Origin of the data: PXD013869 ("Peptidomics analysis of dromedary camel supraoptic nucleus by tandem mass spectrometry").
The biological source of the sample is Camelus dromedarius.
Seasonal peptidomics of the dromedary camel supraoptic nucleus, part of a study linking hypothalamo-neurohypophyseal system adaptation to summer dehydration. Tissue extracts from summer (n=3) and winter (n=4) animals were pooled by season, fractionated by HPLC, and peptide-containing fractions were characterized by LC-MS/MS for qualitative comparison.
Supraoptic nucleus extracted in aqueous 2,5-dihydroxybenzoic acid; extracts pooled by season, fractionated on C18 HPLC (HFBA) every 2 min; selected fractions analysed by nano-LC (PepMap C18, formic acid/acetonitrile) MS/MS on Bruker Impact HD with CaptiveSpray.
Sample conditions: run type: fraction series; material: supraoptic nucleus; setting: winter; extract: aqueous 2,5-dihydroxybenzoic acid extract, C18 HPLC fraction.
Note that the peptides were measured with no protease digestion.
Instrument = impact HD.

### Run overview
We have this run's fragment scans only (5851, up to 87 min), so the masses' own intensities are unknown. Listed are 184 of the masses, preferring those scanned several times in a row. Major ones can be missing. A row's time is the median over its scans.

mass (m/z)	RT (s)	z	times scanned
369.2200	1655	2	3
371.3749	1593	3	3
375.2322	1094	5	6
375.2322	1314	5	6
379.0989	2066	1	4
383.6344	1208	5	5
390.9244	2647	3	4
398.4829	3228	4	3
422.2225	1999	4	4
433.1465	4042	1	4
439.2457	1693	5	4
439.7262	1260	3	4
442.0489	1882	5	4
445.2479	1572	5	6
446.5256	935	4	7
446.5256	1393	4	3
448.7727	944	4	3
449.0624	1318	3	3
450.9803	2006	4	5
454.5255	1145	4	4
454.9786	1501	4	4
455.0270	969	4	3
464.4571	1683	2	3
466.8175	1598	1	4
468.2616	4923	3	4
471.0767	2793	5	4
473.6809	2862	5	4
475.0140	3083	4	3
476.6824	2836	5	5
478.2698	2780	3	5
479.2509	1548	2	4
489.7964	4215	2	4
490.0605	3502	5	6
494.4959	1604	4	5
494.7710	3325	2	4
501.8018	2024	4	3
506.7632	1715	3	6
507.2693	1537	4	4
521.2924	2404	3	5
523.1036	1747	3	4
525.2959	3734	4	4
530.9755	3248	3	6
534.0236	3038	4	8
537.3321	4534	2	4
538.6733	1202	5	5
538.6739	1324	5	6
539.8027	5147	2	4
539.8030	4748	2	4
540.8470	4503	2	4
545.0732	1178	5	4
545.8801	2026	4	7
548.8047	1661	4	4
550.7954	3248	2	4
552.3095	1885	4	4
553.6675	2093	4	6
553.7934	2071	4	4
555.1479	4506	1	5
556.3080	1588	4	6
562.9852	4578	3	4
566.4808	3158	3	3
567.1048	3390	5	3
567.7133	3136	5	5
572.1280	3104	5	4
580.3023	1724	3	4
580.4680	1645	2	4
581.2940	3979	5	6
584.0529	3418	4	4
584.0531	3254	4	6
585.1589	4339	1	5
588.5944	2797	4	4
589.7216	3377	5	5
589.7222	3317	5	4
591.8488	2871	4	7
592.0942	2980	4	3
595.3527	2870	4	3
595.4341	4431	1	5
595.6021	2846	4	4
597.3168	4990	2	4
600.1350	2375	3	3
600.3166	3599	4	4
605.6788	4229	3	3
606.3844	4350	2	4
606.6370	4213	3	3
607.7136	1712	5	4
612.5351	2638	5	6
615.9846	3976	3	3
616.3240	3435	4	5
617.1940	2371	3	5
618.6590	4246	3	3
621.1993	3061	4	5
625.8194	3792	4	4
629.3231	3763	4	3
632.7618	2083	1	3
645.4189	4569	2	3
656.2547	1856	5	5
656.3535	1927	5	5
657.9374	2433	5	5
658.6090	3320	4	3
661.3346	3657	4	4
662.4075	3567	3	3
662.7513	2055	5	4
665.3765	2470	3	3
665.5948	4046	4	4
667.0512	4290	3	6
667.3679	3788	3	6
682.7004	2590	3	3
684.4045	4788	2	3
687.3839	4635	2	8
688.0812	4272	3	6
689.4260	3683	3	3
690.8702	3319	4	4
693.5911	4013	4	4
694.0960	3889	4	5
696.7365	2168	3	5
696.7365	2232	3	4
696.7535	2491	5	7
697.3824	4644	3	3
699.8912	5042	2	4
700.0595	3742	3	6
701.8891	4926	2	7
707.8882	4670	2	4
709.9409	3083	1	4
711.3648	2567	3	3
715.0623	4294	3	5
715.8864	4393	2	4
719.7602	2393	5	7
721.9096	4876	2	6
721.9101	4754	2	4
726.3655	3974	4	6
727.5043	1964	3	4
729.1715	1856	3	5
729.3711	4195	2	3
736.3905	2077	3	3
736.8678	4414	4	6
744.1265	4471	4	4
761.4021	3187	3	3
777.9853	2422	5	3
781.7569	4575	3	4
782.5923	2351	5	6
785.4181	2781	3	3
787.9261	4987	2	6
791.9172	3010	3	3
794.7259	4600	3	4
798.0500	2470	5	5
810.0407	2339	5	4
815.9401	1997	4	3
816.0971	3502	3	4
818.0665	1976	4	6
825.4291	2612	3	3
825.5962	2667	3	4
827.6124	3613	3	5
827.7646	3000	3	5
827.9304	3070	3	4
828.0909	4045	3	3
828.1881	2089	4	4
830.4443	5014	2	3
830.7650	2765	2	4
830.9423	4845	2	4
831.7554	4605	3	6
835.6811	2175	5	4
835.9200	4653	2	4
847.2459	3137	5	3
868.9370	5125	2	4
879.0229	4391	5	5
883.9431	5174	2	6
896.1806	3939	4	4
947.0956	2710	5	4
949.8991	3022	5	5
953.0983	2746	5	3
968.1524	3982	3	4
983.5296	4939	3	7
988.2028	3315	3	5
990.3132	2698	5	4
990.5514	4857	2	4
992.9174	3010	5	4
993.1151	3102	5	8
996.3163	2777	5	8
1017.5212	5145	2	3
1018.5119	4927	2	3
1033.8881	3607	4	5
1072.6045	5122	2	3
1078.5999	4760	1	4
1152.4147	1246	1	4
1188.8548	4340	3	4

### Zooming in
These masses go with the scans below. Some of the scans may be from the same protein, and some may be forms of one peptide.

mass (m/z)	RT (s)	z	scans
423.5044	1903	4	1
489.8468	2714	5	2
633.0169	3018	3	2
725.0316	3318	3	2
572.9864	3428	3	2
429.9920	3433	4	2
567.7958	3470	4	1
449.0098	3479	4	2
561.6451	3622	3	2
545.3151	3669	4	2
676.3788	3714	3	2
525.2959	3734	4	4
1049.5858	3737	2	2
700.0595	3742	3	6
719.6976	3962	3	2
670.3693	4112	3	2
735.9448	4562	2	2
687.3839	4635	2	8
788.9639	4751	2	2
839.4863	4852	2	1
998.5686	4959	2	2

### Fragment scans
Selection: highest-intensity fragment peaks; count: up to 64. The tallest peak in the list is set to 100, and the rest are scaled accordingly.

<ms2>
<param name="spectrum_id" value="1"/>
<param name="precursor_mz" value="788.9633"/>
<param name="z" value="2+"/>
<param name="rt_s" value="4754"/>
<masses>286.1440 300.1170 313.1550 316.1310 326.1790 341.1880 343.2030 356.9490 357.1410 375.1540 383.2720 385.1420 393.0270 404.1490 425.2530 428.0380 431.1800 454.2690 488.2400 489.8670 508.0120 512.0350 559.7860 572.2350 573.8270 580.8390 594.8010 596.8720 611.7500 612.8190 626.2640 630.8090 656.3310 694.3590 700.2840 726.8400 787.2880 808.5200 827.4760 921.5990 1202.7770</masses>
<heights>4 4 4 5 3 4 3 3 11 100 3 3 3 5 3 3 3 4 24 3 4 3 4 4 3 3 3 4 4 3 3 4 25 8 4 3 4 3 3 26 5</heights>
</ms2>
First choice: RLLPALASVPALPSDG
Probability: 90%
Annotated peaks: 375.1540 y4+, 488.2400 y5+ +L, 656.3310 y7+ +PA, 921.5990 b9+, 1202.7770 b12+ +PAL, 357.1410 y4-H2O+, 343.2030 int. ALAS

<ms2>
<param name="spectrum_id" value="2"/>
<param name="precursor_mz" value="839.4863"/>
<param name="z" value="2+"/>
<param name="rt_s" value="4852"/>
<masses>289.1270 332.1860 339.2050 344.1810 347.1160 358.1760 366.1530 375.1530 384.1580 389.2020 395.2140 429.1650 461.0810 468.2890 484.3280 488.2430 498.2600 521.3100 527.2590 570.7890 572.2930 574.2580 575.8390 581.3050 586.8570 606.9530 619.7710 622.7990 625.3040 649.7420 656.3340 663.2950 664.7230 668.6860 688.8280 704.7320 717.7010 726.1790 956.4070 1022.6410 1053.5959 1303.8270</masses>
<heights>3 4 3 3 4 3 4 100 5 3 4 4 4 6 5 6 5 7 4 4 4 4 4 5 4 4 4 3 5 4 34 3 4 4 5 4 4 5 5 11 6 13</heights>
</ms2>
Against scan 1, this peptide measures about 101.05 Da heavier. Shared peaks include scan 1's y4+, y5+ and y7+. Moved by the same mass: scan 1's b9+ to 1022.6410 (b10+ here), b12+ to 1303.8270 (b13+ here).
First choice: TRLLPALASVPALPSDG
Probability: 90%
Annotated peaks: 375.1530 y4+, 488.2430 y5+ +L, 656.3340 y7+ +PA, 484.3280 b4+, 1022.6410 b10+, 1303.8270 b13+ +PAL, 586.8570 b12-H2O++

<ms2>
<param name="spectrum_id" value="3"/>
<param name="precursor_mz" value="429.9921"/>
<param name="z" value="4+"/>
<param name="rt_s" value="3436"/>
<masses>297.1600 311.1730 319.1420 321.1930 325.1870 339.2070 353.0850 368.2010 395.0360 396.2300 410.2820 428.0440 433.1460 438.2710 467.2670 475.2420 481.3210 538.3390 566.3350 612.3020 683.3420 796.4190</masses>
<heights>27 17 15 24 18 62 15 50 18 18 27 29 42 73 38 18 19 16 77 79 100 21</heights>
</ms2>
First choice: [Gln->pyro-Glu]-QKVVAGVANALAHRYH
Probability: 99%
Annotated peaks: 319.1420 y2+ +YH, 475.2420 y3+ +R, 612.3020 y4+ +H, 683.3420 y5+ +A, 796.4190 y6+ +L, 339.2070 b3+ +[Gln->pyro-Glu]-QKV, 438.2710 b4+ +V, 566.3350 b6+ +AG, 321.1930 b3-H2O+, 538.3390 a6+

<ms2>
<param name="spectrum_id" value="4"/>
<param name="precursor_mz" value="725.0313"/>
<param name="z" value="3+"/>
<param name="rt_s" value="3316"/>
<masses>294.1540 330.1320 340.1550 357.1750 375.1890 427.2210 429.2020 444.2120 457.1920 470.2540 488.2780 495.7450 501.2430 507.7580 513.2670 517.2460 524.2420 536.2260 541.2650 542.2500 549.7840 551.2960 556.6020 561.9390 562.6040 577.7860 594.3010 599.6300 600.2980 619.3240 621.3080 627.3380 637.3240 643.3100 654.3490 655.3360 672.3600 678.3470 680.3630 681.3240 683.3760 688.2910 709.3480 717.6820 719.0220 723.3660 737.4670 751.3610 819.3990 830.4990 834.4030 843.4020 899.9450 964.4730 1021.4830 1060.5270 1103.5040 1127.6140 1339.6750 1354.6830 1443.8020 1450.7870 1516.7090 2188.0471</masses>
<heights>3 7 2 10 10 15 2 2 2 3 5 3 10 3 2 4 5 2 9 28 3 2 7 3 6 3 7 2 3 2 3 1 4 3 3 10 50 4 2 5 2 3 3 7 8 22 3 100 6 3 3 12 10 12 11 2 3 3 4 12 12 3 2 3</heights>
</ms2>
First choice: SVRRSYSSSSGSLM[Oxidation]PSLENL
Probability: 90%
Annotated peaks: 375.1890 y3+ +ENL, 488.2780 y4+ +L, 672.3600 y6+ +PS, 819.3990 y7+ +M[Oxidation], 577.7860 b11++, 621.3080 b12++ +S, 1354.6830 b13+ +L, 751.3610 b14++ +M[Oxidation], 843.4020 b16++ +PS, 899.9450 b17++ +L, 964.4730 b18++ +E, 1021.4830 b19++ +N, 357.1750 y3-H2O+, 654.3490 y6-H2O+, 655.3360 y6-NH3+, 834.4030 b16-H2O++, 719.0220 precursor-H2O+++, 427.2210 int. PSLE, 444.2120 int. SLEN, 541.2650 int. PSLEN

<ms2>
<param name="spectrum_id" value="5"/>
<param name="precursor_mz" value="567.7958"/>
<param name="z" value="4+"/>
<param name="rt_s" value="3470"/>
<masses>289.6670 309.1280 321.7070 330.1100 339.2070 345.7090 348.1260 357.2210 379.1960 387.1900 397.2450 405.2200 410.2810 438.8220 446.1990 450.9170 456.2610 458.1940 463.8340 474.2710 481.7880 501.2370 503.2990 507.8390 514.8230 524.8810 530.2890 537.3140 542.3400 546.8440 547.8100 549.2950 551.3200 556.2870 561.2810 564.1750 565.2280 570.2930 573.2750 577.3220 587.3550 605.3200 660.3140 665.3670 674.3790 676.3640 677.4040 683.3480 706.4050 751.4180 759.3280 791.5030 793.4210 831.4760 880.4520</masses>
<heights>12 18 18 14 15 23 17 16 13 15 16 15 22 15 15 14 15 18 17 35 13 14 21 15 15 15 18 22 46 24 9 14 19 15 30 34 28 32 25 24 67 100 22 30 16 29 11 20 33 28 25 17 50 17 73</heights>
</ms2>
First choice: PKTFMLANARTDEQNKGLSF
Probability: 90%
Annotated peaks: 551.3200 y5+, 665.3670 y6+ +N, 793.4210 y7+ +Q, 683.3480 y12++, 474.2710 b4+, 605.3200 b5+ +M, 573.2750 b15+++, 405.2200 y4-H2O+, 456.2610 b4-H2O+, 577.3220 a5+

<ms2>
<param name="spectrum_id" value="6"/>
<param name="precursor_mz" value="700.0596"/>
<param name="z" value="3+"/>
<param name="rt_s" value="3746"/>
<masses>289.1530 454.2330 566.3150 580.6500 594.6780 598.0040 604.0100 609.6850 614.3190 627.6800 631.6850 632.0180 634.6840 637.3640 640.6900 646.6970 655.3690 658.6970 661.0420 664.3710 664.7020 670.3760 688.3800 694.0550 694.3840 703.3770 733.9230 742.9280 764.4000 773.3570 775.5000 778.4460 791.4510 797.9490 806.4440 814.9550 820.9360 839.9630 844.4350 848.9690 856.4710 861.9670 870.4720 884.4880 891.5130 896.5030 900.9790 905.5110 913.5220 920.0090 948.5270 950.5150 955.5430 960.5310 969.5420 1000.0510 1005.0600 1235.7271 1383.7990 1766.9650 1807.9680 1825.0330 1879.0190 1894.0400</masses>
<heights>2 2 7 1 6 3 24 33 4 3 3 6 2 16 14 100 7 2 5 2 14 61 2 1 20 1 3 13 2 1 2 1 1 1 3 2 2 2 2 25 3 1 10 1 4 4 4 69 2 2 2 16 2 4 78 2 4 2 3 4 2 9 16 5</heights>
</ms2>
First choice: VVVLARHFGKEFTPDLQAA
Probability: 99%
Annotated peaks: 289.1530 y3+ +QAA, 614.3190 y6+ +PDL, 844.4350 y15++, 900.9790 y16++ +L, 950.5150 y17++ +V, 1000.0510 y18++ +V, 775.5000 b7+, 1383.7990 b12+, 742.9280 b13++ +T, 791.4510 b14++ +P, 848.9690 b15++ +D, 905.5110 b16++ +L, 969.5420 b17++ +Q, 1005.0600 b18++ +A, 733.9230 b13-H2O++, 839.9630 b15-H2O++, 896.5030 b16-H2O++, 960.5310 b17-H2O++, 694.0550 precursor-H2O+++, 694.3840 precursor-NH3+++, 454.2330 int. PDLQ

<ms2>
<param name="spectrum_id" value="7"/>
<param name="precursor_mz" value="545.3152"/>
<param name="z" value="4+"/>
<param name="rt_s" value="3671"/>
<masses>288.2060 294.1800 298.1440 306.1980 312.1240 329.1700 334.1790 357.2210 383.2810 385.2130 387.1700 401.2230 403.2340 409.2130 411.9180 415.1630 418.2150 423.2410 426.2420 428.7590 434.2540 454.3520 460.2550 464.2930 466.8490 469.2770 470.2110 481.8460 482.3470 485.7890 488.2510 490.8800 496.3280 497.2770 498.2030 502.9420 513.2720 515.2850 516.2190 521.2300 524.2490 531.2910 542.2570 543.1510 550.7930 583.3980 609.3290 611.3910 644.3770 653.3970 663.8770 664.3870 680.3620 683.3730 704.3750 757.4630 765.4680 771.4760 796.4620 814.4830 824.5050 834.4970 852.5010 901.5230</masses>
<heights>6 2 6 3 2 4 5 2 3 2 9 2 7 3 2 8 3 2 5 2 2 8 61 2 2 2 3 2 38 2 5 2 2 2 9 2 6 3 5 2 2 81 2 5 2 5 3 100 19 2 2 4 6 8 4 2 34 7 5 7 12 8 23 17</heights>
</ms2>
First choice: IRLVEPGSPAEKSGLLAGDRL
Probability: 99%
Annotated peaks: 288.2060 y2+ +RL, 403.2340 y3+ +D, 460.2550 y4+ +G, 531.2910 y5+ +A, 644.3770 y6+ +L, 757.4630 y7+ +L, 814.4830 y8+ +G, 901.5230 y9+ +S, 663.8770 y13++, 383.2810 b3+ +IRL, 482.3470 b4+ +V, 611.3910 b5+ +E, 306.1980 b5++, 765.4680 b7+ +PG, 852.5010 b8+ +S, 834.4970 b8-H2O+, 454.3520 a4+, 583.3980 a5+, 824.5050 a8+, 298.1440 int. PAE, 513.2720 int. PAEKS

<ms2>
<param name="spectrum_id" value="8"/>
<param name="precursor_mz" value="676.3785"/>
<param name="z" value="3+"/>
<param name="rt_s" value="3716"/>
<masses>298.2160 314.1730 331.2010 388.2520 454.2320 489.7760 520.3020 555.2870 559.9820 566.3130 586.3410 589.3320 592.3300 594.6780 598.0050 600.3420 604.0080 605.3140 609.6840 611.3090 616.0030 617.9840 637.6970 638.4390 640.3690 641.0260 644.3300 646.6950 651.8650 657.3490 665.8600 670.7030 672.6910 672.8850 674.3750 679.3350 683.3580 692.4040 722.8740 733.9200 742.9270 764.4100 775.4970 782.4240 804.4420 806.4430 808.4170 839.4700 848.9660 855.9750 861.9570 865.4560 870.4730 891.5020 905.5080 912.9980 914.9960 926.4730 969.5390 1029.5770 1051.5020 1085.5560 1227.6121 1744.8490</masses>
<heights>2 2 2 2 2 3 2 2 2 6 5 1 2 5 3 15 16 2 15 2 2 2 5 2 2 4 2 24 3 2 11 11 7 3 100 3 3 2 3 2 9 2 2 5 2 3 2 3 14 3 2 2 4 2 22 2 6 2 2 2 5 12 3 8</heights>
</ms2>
Compared with scan 6, this peptide measures about 71.04 Da lighter. Shared peaks include scan 6's b7+, b13++, b15++, b16++ and b17++. Moved by the same mass, divided by the ion's charge: scan 6's y16++ to 865.4560 (y15++ here), y17++ to 914.9960 (y16++ here).
First choice: VVVLARHFGKEFTPDLQA
Probability: 99%
Annotated peaks: 331.2010 y3+ +LQA, 644.3300 y6+ +TPD, 865.4560 y15++, 914.9960 y16++ +V, 298.2160 b3+ +VVV, 638.4390 b6+ +LAR, 775.4970 b7+ +H, 388.2520 b7++, 692.4040 b12++, 742.9270 b13++ +T, 848.9660 b15++ +PD, 905.5080 b16++ +L, 969.5390 b17++ +Q, 314.1730 y3-NH3+, 733.9200 b13-H2O++, 670.7030 precursor-NH3+++, 454.2320 int. PDLQ

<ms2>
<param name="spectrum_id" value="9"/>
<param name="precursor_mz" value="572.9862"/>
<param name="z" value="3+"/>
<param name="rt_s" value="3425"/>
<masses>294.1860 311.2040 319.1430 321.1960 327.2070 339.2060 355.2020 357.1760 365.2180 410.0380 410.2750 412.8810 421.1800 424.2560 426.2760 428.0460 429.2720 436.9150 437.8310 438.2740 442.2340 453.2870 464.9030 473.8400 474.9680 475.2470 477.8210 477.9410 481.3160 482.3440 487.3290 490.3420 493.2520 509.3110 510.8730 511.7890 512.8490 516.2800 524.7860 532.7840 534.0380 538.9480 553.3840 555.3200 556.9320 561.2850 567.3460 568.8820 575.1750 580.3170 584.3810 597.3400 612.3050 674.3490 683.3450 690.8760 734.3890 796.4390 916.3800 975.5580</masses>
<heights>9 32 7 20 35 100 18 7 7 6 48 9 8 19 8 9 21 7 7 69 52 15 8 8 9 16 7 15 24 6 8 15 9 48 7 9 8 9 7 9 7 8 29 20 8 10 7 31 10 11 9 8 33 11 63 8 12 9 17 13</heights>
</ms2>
The same neutral mass as scan 3, at another charge and at about the same time. Recurring here: that scan's b3+, b4+, y2+, y3+, y4+ and y5+.
First choice: [Gln->pyro-Glu]-QKVVAGVANALAHRYH
Probability: 90%
Annotated peaks: 319.1430 y2+ +YH, 475.2470 y3+ +R, 612.3050 y4+ +H, 683.3450 y5+ +A, 796.4390 y6+ +L, 339.2060 b3+ +[Gln->pyro-Glu]-QKV, 438.2740 b4+ +V, 509.3110 b5+ +A, 321.1960 b3-H2O+, 481.3160 a5+, 327.2070 int. VVAG

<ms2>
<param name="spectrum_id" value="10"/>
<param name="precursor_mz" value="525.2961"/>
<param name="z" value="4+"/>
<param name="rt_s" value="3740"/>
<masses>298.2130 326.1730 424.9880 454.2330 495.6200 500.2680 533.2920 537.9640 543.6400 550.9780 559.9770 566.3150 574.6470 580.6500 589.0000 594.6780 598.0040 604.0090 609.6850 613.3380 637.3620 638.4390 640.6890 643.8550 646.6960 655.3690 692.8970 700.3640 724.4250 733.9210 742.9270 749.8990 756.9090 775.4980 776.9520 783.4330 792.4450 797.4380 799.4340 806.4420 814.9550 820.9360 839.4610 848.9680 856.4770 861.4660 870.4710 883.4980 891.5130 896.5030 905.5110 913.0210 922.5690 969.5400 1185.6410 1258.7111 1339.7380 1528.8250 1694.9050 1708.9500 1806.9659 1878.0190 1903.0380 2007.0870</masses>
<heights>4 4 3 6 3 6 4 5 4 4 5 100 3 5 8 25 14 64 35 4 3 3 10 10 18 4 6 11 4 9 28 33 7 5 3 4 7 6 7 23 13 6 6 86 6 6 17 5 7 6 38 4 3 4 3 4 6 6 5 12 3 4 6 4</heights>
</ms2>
The same neutral mass as scan 6, at another charge and at about the same time. The peaks in common include scan 6's b7+, b13++, b15++, b16++ and b17++.
First choice: VVVLARHFGKEFTPDLQAA
Probability: 90%
Annotated peaks: 298.2130 b3+ +VVV, 638.4390 b6+ +LAR, 775.4980 b7+ +H, 922.5690 b8+ +F, 742.9270 b13++, 495.6200 b13+++, 848.9680 b15++ +PD, 566.3150 b15+++, 905.5110 b16++ +L, 604.0090 b16+++, 969.5400 b17++ +Q, 646.6960 b17+++, 733.9210 b13-H2O++, 896.5030 b16-H2O++, 326.1730 int. PDL, 454.2330 int. PDLQ

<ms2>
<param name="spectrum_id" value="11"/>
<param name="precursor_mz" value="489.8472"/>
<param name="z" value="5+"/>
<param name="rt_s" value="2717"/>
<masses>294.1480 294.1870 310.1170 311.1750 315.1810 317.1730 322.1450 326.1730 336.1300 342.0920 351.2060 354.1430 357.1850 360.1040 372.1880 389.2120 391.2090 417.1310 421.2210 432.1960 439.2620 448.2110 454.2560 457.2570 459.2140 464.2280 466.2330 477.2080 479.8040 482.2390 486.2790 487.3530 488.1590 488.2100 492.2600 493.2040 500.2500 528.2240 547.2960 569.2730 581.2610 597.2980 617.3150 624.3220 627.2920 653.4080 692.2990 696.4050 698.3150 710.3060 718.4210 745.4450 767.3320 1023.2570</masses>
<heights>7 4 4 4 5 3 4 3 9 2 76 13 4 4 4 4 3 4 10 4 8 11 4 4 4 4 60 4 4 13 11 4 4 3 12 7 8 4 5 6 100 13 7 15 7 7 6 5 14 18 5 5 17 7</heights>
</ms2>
First choice: DTHKSEIAHRFKDLGEDDFKG
Probability: 90%
Annotated peaks: 351.2060 y3+ +FKG, 466.2330 y4+ +D, 581.2610 y5+ +D, 710.3060 y6+ +E, 767.3320 y7+ +G, 354.1430 b3+ +DTH, 482.2390 b4+ +K, 569.2730 b5+ +S, 698.3150 b6+ +E, 692.2990 y6-H2O+, 432.1960 y8-NH3++, 627.2920 y11-NH3++, 336.1300 b3-H2O+, 464.2280 b4-H2O+, 360.1040 int. EDD, 417.1310 int. GEDD

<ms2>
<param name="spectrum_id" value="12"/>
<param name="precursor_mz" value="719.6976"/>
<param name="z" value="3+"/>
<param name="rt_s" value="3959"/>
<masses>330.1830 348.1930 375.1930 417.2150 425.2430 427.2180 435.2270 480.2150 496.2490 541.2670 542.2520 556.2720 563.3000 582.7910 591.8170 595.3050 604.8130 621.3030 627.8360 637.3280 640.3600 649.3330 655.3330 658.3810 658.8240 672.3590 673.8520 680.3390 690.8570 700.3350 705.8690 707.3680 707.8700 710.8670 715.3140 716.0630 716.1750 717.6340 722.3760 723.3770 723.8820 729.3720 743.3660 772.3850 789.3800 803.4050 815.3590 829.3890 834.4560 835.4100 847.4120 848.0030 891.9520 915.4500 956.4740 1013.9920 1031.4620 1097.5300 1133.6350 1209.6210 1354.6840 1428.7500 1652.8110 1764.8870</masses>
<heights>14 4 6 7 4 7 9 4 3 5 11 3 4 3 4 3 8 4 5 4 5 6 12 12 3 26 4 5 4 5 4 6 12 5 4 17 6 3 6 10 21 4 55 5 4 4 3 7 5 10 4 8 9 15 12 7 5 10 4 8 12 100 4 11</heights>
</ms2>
Against scan 4, this peptide measures about 16.00 Da lighter. The peaks in common include that scan's b12++, b13+, y3+ and y6+. Moved by the same mass, divided by the ion's charge: that scan's b14++ to 743.3660, b16++ to 835.4100, b17++ to 891.9520, b18++ to 956.4740, y7+ to 803.4050.
First choice: SVRRSYSSSSGSLMPSLENL
Probability: 90%
Annotated peaks: 375.1930 y3+ +ENL, 672.3590 y6+ +PSL, 803.4050 y7+ +M, 621.3030 b12++, 1354.6840 b13+ +L, 743.3660 b14++ +M, 835.4100 b16++ +PS, 891.9520 b17++ +L, 956.4740 b18++ +E, 655.3330 y6-NH3+, 1764.8870 b17-H2O+, 541.2670 int. PSLEN

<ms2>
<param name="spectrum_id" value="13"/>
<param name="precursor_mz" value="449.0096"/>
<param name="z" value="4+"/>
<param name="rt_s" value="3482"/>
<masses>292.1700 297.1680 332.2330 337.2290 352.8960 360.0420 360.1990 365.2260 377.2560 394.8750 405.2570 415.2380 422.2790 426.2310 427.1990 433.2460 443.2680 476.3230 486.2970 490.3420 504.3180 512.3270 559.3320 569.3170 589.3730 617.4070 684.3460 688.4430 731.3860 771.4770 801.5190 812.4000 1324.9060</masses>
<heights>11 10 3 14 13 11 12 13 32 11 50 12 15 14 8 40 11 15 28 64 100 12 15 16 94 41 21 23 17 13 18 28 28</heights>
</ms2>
First choice: VIKYLPGPLQDM[Oxidation]FKK
Probability: 50%
Runners-up: VLKYLPGPLQDM[Oxidation]FKK, 50%
Annotated peaks for the leading candidate: 422.2790 y3+ +FKK, 569.3170 y4+ +M[Oxidation], 684.3460 y5+ +D, 812.4000 y6+ +Q, 504.3180 b4+, 617.4070 b5+ +L, 771.4770 b7+ +PG, 405.2570 y3-NH3+, 476.3230 a4+

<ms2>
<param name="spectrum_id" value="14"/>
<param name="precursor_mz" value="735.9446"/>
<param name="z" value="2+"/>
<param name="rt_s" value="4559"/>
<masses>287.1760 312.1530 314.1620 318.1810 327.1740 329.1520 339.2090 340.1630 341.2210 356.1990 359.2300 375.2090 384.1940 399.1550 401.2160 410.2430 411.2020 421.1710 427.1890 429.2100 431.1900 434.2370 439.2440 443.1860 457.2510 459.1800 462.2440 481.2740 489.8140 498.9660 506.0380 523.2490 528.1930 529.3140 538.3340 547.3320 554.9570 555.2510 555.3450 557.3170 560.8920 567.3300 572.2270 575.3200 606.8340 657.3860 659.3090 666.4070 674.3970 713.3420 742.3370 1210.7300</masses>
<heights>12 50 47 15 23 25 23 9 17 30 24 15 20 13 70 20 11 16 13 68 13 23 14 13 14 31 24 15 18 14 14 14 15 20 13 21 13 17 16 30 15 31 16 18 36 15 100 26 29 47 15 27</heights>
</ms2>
First choice: FLGGSIVKGGPVQVL
Probability: 98%
Annotated peaks: 359.2300 y3+ +QVL, 555.3450 y5+ +PV, 1210.7300 y13+, 318.1810 b3+ +FLG, 375.2090 b4+ +G, 575.3200 b6+ +SI, 674.3970 b7+ +V, 341.2210 y3-H2O+, 538.3340 y5-NH3+, 557.3170 b6-H2O+

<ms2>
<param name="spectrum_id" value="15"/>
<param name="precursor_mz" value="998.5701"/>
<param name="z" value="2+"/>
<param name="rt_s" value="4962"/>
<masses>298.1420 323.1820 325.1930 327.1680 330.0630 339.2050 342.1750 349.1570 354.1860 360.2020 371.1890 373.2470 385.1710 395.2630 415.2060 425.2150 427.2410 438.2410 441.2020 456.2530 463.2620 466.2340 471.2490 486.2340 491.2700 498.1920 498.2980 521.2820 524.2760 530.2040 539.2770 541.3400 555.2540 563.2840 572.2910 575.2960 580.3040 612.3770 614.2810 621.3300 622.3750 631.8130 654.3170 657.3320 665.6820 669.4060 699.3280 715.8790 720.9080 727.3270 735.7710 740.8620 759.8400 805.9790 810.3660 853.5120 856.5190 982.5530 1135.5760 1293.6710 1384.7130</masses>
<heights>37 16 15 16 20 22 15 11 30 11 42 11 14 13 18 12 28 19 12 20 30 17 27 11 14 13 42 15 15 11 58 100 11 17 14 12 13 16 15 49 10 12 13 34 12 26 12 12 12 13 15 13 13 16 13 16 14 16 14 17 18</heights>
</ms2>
First choice: VVKNEVIAEASPFAPALLQ
Probability: 55%
Annotated peaks: 373.2470 y3+ +LLQ, 541.3400 y5+ +PA, 612.3770 y6+ +A, 669.4060 b6+, 853.5120 b8+ +IA, 982.5530 b9+ +E

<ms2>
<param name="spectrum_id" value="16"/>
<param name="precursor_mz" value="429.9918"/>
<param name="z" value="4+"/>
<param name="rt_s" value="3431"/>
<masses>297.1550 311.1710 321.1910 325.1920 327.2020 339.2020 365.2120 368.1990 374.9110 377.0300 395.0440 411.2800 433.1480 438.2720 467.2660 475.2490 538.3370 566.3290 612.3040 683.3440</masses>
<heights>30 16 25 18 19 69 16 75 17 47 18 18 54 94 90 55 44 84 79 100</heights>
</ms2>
Same precursor as scan 3 and at about the same time. Shared peaks include that scan's b3+, b4+, b6+, y3+, y4+ and y5+.
First choice: [Gln->pyro-Glu]-QKVVAGVANALAHRYH
Probability: 90%
Annotated peaks: 475.2490 y3+ +RYH, 612.3040 y4+ +H, 683.3440 y5+ +A, 339.2020 b3+ +[Gln->pyro-Glu]-QKV, 438.2720 b4+ +V, 566.3290 b6+ +AG, 321.1910 b3-H2O+, 538.3370 a6+, 327.2020 int. VVAG

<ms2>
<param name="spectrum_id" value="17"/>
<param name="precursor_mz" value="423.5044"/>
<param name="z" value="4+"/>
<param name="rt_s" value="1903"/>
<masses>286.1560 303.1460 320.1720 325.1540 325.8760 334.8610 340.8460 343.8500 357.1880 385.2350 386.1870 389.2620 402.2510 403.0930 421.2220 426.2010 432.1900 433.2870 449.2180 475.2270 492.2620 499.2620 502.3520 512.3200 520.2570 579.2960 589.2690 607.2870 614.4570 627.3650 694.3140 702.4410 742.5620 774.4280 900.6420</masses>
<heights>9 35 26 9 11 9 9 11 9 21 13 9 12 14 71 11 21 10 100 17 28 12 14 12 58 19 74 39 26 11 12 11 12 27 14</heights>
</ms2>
First choice: YREASSPSAKKKLLL
Probability: 99%
Annotated peaks: 614.4570 y5+, 742.5620 y6+ +K, 900.6420 y8+ +SA, 320.1720 b2+ +YR, 449.2180 b3+ +E, 520.2570 b4+ +A, 607.2870 b5+ +S, 694.3140 b6+ +S, 475.2270 b9++ +PSA, 303.1460 b2-NH3+, 432.1900 b3-NH3+, 589.2690 b5-H2O+, 421.2220 a3+, 492.2620 a4+, 579.2960 a5+, 286.1560 int. RE, 357.1880 int. REA, 512.3200 int. PSAKK

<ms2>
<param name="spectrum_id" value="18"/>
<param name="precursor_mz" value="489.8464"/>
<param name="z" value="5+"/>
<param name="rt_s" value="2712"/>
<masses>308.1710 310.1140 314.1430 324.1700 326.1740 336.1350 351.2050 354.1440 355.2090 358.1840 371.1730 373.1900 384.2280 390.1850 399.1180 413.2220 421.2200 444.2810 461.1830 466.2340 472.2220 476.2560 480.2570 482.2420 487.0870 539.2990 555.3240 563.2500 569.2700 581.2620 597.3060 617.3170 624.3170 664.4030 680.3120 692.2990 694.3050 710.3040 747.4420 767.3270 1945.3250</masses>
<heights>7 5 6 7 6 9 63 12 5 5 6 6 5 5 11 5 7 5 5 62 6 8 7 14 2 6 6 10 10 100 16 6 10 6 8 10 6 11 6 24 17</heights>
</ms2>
The same precursor as scan 11 and at about the same time. Shared peaks include that scan's b3+, b4+, b5+, y3+, y4+, y5+, y6+ and y7+.
First choice: DTHKSEIAHRFKDLGEDDFKG
Probability: 90%
Annotated peaks: 351.2050 y3+ +FKG, 466.2340 y4+ +D, 581.2620 y5+ +D, 710.3040 y6+ +E, 767.3270 y7+ +G, 354.1440 b3+ +DTH, 482.2420 b4+ +K, 569.2700 b5+ +S, 563.2500 y5-H2O+, 692.2990 y6-H2O+, 336.1350 b3-H2O+, 680.3120 b6-H2O+

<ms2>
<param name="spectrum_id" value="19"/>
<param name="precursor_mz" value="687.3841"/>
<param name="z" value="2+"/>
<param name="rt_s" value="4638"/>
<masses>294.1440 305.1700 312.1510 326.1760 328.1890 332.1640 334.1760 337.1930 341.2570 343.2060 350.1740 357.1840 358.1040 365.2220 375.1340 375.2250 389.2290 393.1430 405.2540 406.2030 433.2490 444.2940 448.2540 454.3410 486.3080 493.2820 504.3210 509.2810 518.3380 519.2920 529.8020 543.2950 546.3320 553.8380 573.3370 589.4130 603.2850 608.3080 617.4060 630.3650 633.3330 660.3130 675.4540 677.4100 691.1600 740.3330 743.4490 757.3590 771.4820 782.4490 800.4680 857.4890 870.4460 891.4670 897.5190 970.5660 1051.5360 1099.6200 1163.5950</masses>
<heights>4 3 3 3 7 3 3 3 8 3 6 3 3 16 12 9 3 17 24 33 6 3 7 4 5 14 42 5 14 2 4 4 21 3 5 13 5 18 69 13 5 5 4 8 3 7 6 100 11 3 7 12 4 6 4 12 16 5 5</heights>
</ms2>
First choice: VIKYLPGPLQDM
Probability: 50%
Runners-up: VLKYLPGPLQDM, 50%
Annotated peaks for the leading candidate: 393.1430 y3+ +QDM, 603.2850 y5+ +PL, 660.3130 y6+ +G, 757.3590 y7+ +P, 870.4460 y8+ +L, 341.2570 b3+ +VIK, 504.3210 b4+ +Y, 617.4060 b5+ +L, 771.4820 b7+ +PG, 375.1340 y3-H2O+, 740.3330 y7-NH3+, 486.3080 b4-H2O+, 589.4130 a5+, 365.2220 int. LPGP, 405.2540 int. IKY, 493.2820 int. PGPLQ, 518.3380 int. IKYL, 608.3080 int. PGPLQD

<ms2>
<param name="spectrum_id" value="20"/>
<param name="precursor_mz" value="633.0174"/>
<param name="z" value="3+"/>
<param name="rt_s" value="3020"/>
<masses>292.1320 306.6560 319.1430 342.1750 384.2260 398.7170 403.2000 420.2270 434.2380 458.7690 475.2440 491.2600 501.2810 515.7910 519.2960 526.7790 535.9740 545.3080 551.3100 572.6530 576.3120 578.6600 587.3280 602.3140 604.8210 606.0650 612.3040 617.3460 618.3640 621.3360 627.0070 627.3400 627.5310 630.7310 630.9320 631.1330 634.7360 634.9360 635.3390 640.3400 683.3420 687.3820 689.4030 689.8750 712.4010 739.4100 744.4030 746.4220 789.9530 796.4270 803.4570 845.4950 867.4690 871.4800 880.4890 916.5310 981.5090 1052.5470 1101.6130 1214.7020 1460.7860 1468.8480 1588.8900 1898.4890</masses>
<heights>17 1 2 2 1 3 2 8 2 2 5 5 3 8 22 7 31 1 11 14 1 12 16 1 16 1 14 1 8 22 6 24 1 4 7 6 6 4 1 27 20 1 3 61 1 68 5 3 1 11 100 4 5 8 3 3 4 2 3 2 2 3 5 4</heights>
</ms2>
Against scan 3, the neutral mass is about 180.09 Da heavier. Recurring here: that scan's y2+, y3+, y4+, y5+ and y6+. Moved by the same mass: that scan's b3+ to 519.2960 (b4+ here), b4+ to 618.3640 (b5+ here), b6+ to 746.4220 (b7+ here).
First choice: YQKVVAGVANALAHRYH
Probability: 99%
Annotated peaks: 319.1430 y2+ +YH, 475.2440 y3+ +R, 612.3040 y4+ +H, 306.6560 y4++, 683.3420 y5+ +A, 342.1750 y5++, 796.4270 y6+ +L, 398.7170 y6++, 867.4690 y7+ +A, 434.2380 y7++, 981.5090 y8+ +N, 491.2600 y8++, 1052.5470 y9+ +A, 526.7790 y9++, 576.3120 y10++ +V, 604.8210 y11++ +G, 640.3400 y12++ +A, 689.8750 y13++ +V, 739.4100 y14++ +V, 803.4570 y15++ +K, 535.9740 y15+++, 578.6600 y16+++ +Q, 292.1320 b2+ +YQ, 420.2270 b3+ +K, 519.2960 b4+ +V, 618.3640 b5+ +V, 689.4030 b6+ +A, 746.4220 b7+ +G, 845.4950 b8+ +V, 916.5310 b9+ +A, 458.7690 b9++, 515.7910 b10++ +N, 1101.6130 b11+ +A, 551.3100 b11++, 1214.7020 b12+ +L, 789.9530 b15++ +AHR, 871.4800 b16++ +Y, 1460.7860 y14-NH3+, 1588.8900 y15-NH3+, 403.2000 b3-NH3+, 501.2810 b4-H2O+, 627.0070 precursor-H2O+++, 627.3400 precursor-NH3+++

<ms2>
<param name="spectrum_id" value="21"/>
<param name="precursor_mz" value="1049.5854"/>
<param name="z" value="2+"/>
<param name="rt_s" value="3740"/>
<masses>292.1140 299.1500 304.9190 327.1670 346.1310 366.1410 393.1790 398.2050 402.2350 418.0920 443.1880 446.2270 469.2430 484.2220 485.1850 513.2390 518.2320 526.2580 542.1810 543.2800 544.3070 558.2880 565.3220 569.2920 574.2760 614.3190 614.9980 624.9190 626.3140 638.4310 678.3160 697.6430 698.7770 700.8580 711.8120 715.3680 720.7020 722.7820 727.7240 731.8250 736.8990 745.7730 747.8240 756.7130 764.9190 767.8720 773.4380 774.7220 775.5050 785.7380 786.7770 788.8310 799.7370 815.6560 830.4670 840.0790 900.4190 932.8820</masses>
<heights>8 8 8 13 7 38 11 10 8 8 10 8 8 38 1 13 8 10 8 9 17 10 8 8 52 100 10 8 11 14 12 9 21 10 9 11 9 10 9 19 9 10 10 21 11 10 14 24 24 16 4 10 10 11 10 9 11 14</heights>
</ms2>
Compared with scan 8, the neutral mass is about 71.04 Da heavier. Shared peaks include scan 8's b6+ and b7+. Moved by the same mass: scan 8's y3+ to 402.2350 (y4+ here), y6+ to 715.3680 (y7+ here).
First choice: VVVLARHFGKEFTPDLQAA
Probability: 90%
Annotated peaks: 402.2350 y4+, 614.3190 y6+ +PD, 715.3680 y7+ +T, 638.4310 b6+, 775.5050 b7+ +H

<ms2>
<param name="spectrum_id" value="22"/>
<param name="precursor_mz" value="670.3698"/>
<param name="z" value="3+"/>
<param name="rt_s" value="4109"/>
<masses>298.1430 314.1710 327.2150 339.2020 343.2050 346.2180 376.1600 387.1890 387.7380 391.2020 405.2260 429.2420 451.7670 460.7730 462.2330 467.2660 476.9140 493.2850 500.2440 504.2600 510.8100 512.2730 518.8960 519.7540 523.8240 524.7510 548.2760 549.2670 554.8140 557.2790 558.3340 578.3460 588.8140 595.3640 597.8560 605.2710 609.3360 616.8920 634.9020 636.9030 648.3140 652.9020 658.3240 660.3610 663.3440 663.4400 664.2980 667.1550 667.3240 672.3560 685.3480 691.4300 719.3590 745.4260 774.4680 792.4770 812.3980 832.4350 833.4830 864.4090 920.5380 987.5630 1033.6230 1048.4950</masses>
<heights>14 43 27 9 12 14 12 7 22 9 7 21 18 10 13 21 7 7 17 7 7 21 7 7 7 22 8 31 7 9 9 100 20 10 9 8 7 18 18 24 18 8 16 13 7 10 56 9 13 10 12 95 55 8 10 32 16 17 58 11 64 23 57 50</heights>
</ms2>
First choice: DTVIKYLPGPLQDM[Oxidation]FKK
Probability: 45%
Runners-up: DTVLKYLPGPLQDM[Oxidation]FKK, 45%
Annotated peaks for the leading candidate: 812.3980 y6+, 588.8140 y10++, 429.2420 b4+, 833.4830 b7+ +KYL, 987.5630 b9+ +PG, 667.3240 y5-NH3+, 298.1430 b3-H2O+

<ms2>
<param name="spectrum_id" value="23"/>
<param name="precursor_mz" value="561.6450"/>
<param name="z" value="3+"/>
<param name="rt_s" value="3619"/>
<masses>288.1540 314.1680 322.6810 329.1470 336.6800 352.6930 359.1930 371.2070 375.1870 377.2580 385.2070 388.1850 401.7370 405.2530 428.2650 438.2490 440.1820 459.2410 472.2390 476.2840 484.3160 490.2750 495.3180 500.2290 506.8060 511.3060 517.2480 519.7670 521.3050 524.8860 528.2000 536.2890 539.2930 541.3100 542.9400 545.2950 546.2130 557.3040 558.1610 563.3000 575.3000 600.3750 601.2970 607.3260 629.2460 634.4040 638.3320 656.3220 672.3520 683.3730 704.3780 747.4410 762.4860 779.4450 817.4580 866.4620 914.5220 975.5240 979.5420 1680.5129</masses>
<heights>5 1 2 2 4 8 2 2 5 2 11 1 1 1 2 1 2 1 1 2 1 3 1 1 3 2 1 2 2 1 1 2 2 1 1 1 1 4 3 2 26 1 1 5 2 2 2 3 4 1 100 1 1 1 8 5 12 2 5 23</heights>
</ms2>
First choice: SLARM[Oxidation]PPPLPARVDF
Probability: 99%
Annotated peaks: 536.2890 y4+, 607.3260 y5+ +A, 704.3780 y6+ +P, 352.6930 y6++, 817.4580 y7+ +L, 914.5220 y8+ +P, 428.2650 b4+, 575.3000 b5+ +M[Oxidation], 288.1540 b5++, 672.3520 b6+ +P, 336.6800 b6++, 385.2070 b7++ +P, 866.4620 b8+ +P, 979.5420 b9+ +L, 490.2750 b9++, 511.3060 b5-CH4SO+, 371.2070 int. RVD, 405.2530 int. PPPL, 472.2390 int. ARM[Oxidation]P, 539.2930 int. PARVD, 634.4040 int. PLPARV

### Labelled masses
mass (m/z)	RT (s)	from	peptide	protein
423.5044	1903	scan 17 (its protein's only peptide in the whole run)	YREASSPSAKKKLLL	Collagen alpha-1 chain (A0A5N4EI95) (rests on one peptide)
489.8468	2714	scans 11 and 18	DTHKSEIAHRFKDLGEDDFKG	Albumin (A0A5N4EFP0)
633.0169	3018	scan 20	YQKVVAGVANALAHRYH	HBB (or a close relative)
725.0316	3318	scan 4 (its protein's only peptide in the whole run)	SVRRSYSSSSGSLM[Oxidation]PSLENL	Neurofilament light polypeptide (A0A5N4CAX8) (rests on one peptide)
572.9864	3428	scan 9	[Gln->pyro-Glu]-QKVVAGVANALAHRYH	HBB (or a close relative)
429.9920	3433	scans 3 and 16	[Gln->pyro-Glu]-QKVVAGVANALAHRYH	HBB (or a close relative)
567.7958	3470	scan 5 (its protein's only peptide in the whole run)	PKTFMLANARTDEQNKGLSF	Alpha-1-acid glycoprotein (A0A5N4E989) (rests on one peptide)
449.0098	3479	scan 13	VIKYLPGPLQDM[Oxidation]FKK (I or L uncertain)	Complexin-1 (A0A5N4EI57)
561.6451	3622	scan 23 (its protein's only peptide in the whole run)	SLARM[Oxidation]PPPLPARVDF	Glial fibrillary acidic protein (A0A5N4D3W8) (rests on one peptide)
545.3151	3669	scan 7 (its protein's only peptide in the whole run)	IRLVEPGSPAEKSGLLAGDRL	Na(+)/H(+) exchange regulatory cofactor NHE-RF1 (A0A5N4D2Y2) (rests on one peptide)
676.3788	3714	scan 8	VVVLARHFGKEFTPDLQA	HBB (or a close relative)
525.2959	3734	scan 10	VVVLARHFGKEFTPDLQAA	HBB (or a close relative)
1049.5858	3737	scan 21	VVVLARHFGKEFTPDLQAA	HBB (or a close relative)
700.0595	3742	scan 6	VVVLARHFGKEFTPDLQAA	HBB (or a close relative)
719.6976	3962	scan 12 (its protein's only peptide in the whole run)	SVRRSYSSSSGSLMPSLENL	Neurofilament light polypeptide (A0A5N4CAX8) (rests on one peptide)
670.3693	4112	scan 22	DTVIKYLPGPLQDM[Oxidation]FKK (I or L uncertain)	Complexin-1 (A0A5N4EI57)
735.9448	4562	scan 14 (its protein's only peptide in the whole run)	FLGGSIVKGGPVQVL	Methanethiol oxidase (A0A5N4CMP5) (rests on one peptide)
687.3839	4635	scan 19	VIKYLPGPLQDM (I or L uncertain)	Complexin-1 (A0A5N4EI57)
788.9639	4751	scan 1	RLLPALASVPALPSDG	N-acyl-aliphatic-L-amino acid amidohydrolase (A0A5N4CZ11)
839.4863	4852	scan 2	TRLLPALASVPALPSDG	N-acyl-aliphatic-L-amino acid amidohydrolase (A0A5N4CZ11)
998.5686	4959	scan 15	VVKNEVIAEASPFAPALLQ (uncertain)	Microtubule-associated protein (A0A5N4E6K7), if the peptide is right

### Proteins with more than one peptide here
- Scans 1 and 2: 2 peptides of N-acyl-aliphatic-L-amino acid amidohydrolase (Cadr_000020409, A0A5N4CZ11). These scans cover residues 392-408 of its 408 residues.
- Scans 3, 6, 8, 9, 10, 16, 20 and 21: 4 peptides of Hemoglobin subunit beta (HBB, P68231). These scans cover residues 112-147 of its 147 residues.
- Scans 13, 19 and 22: 3 peptides of Complexin-1 (Cadr_000002409, A0A5N4EI57). These scans cover residues 120-136 of its 136 residues.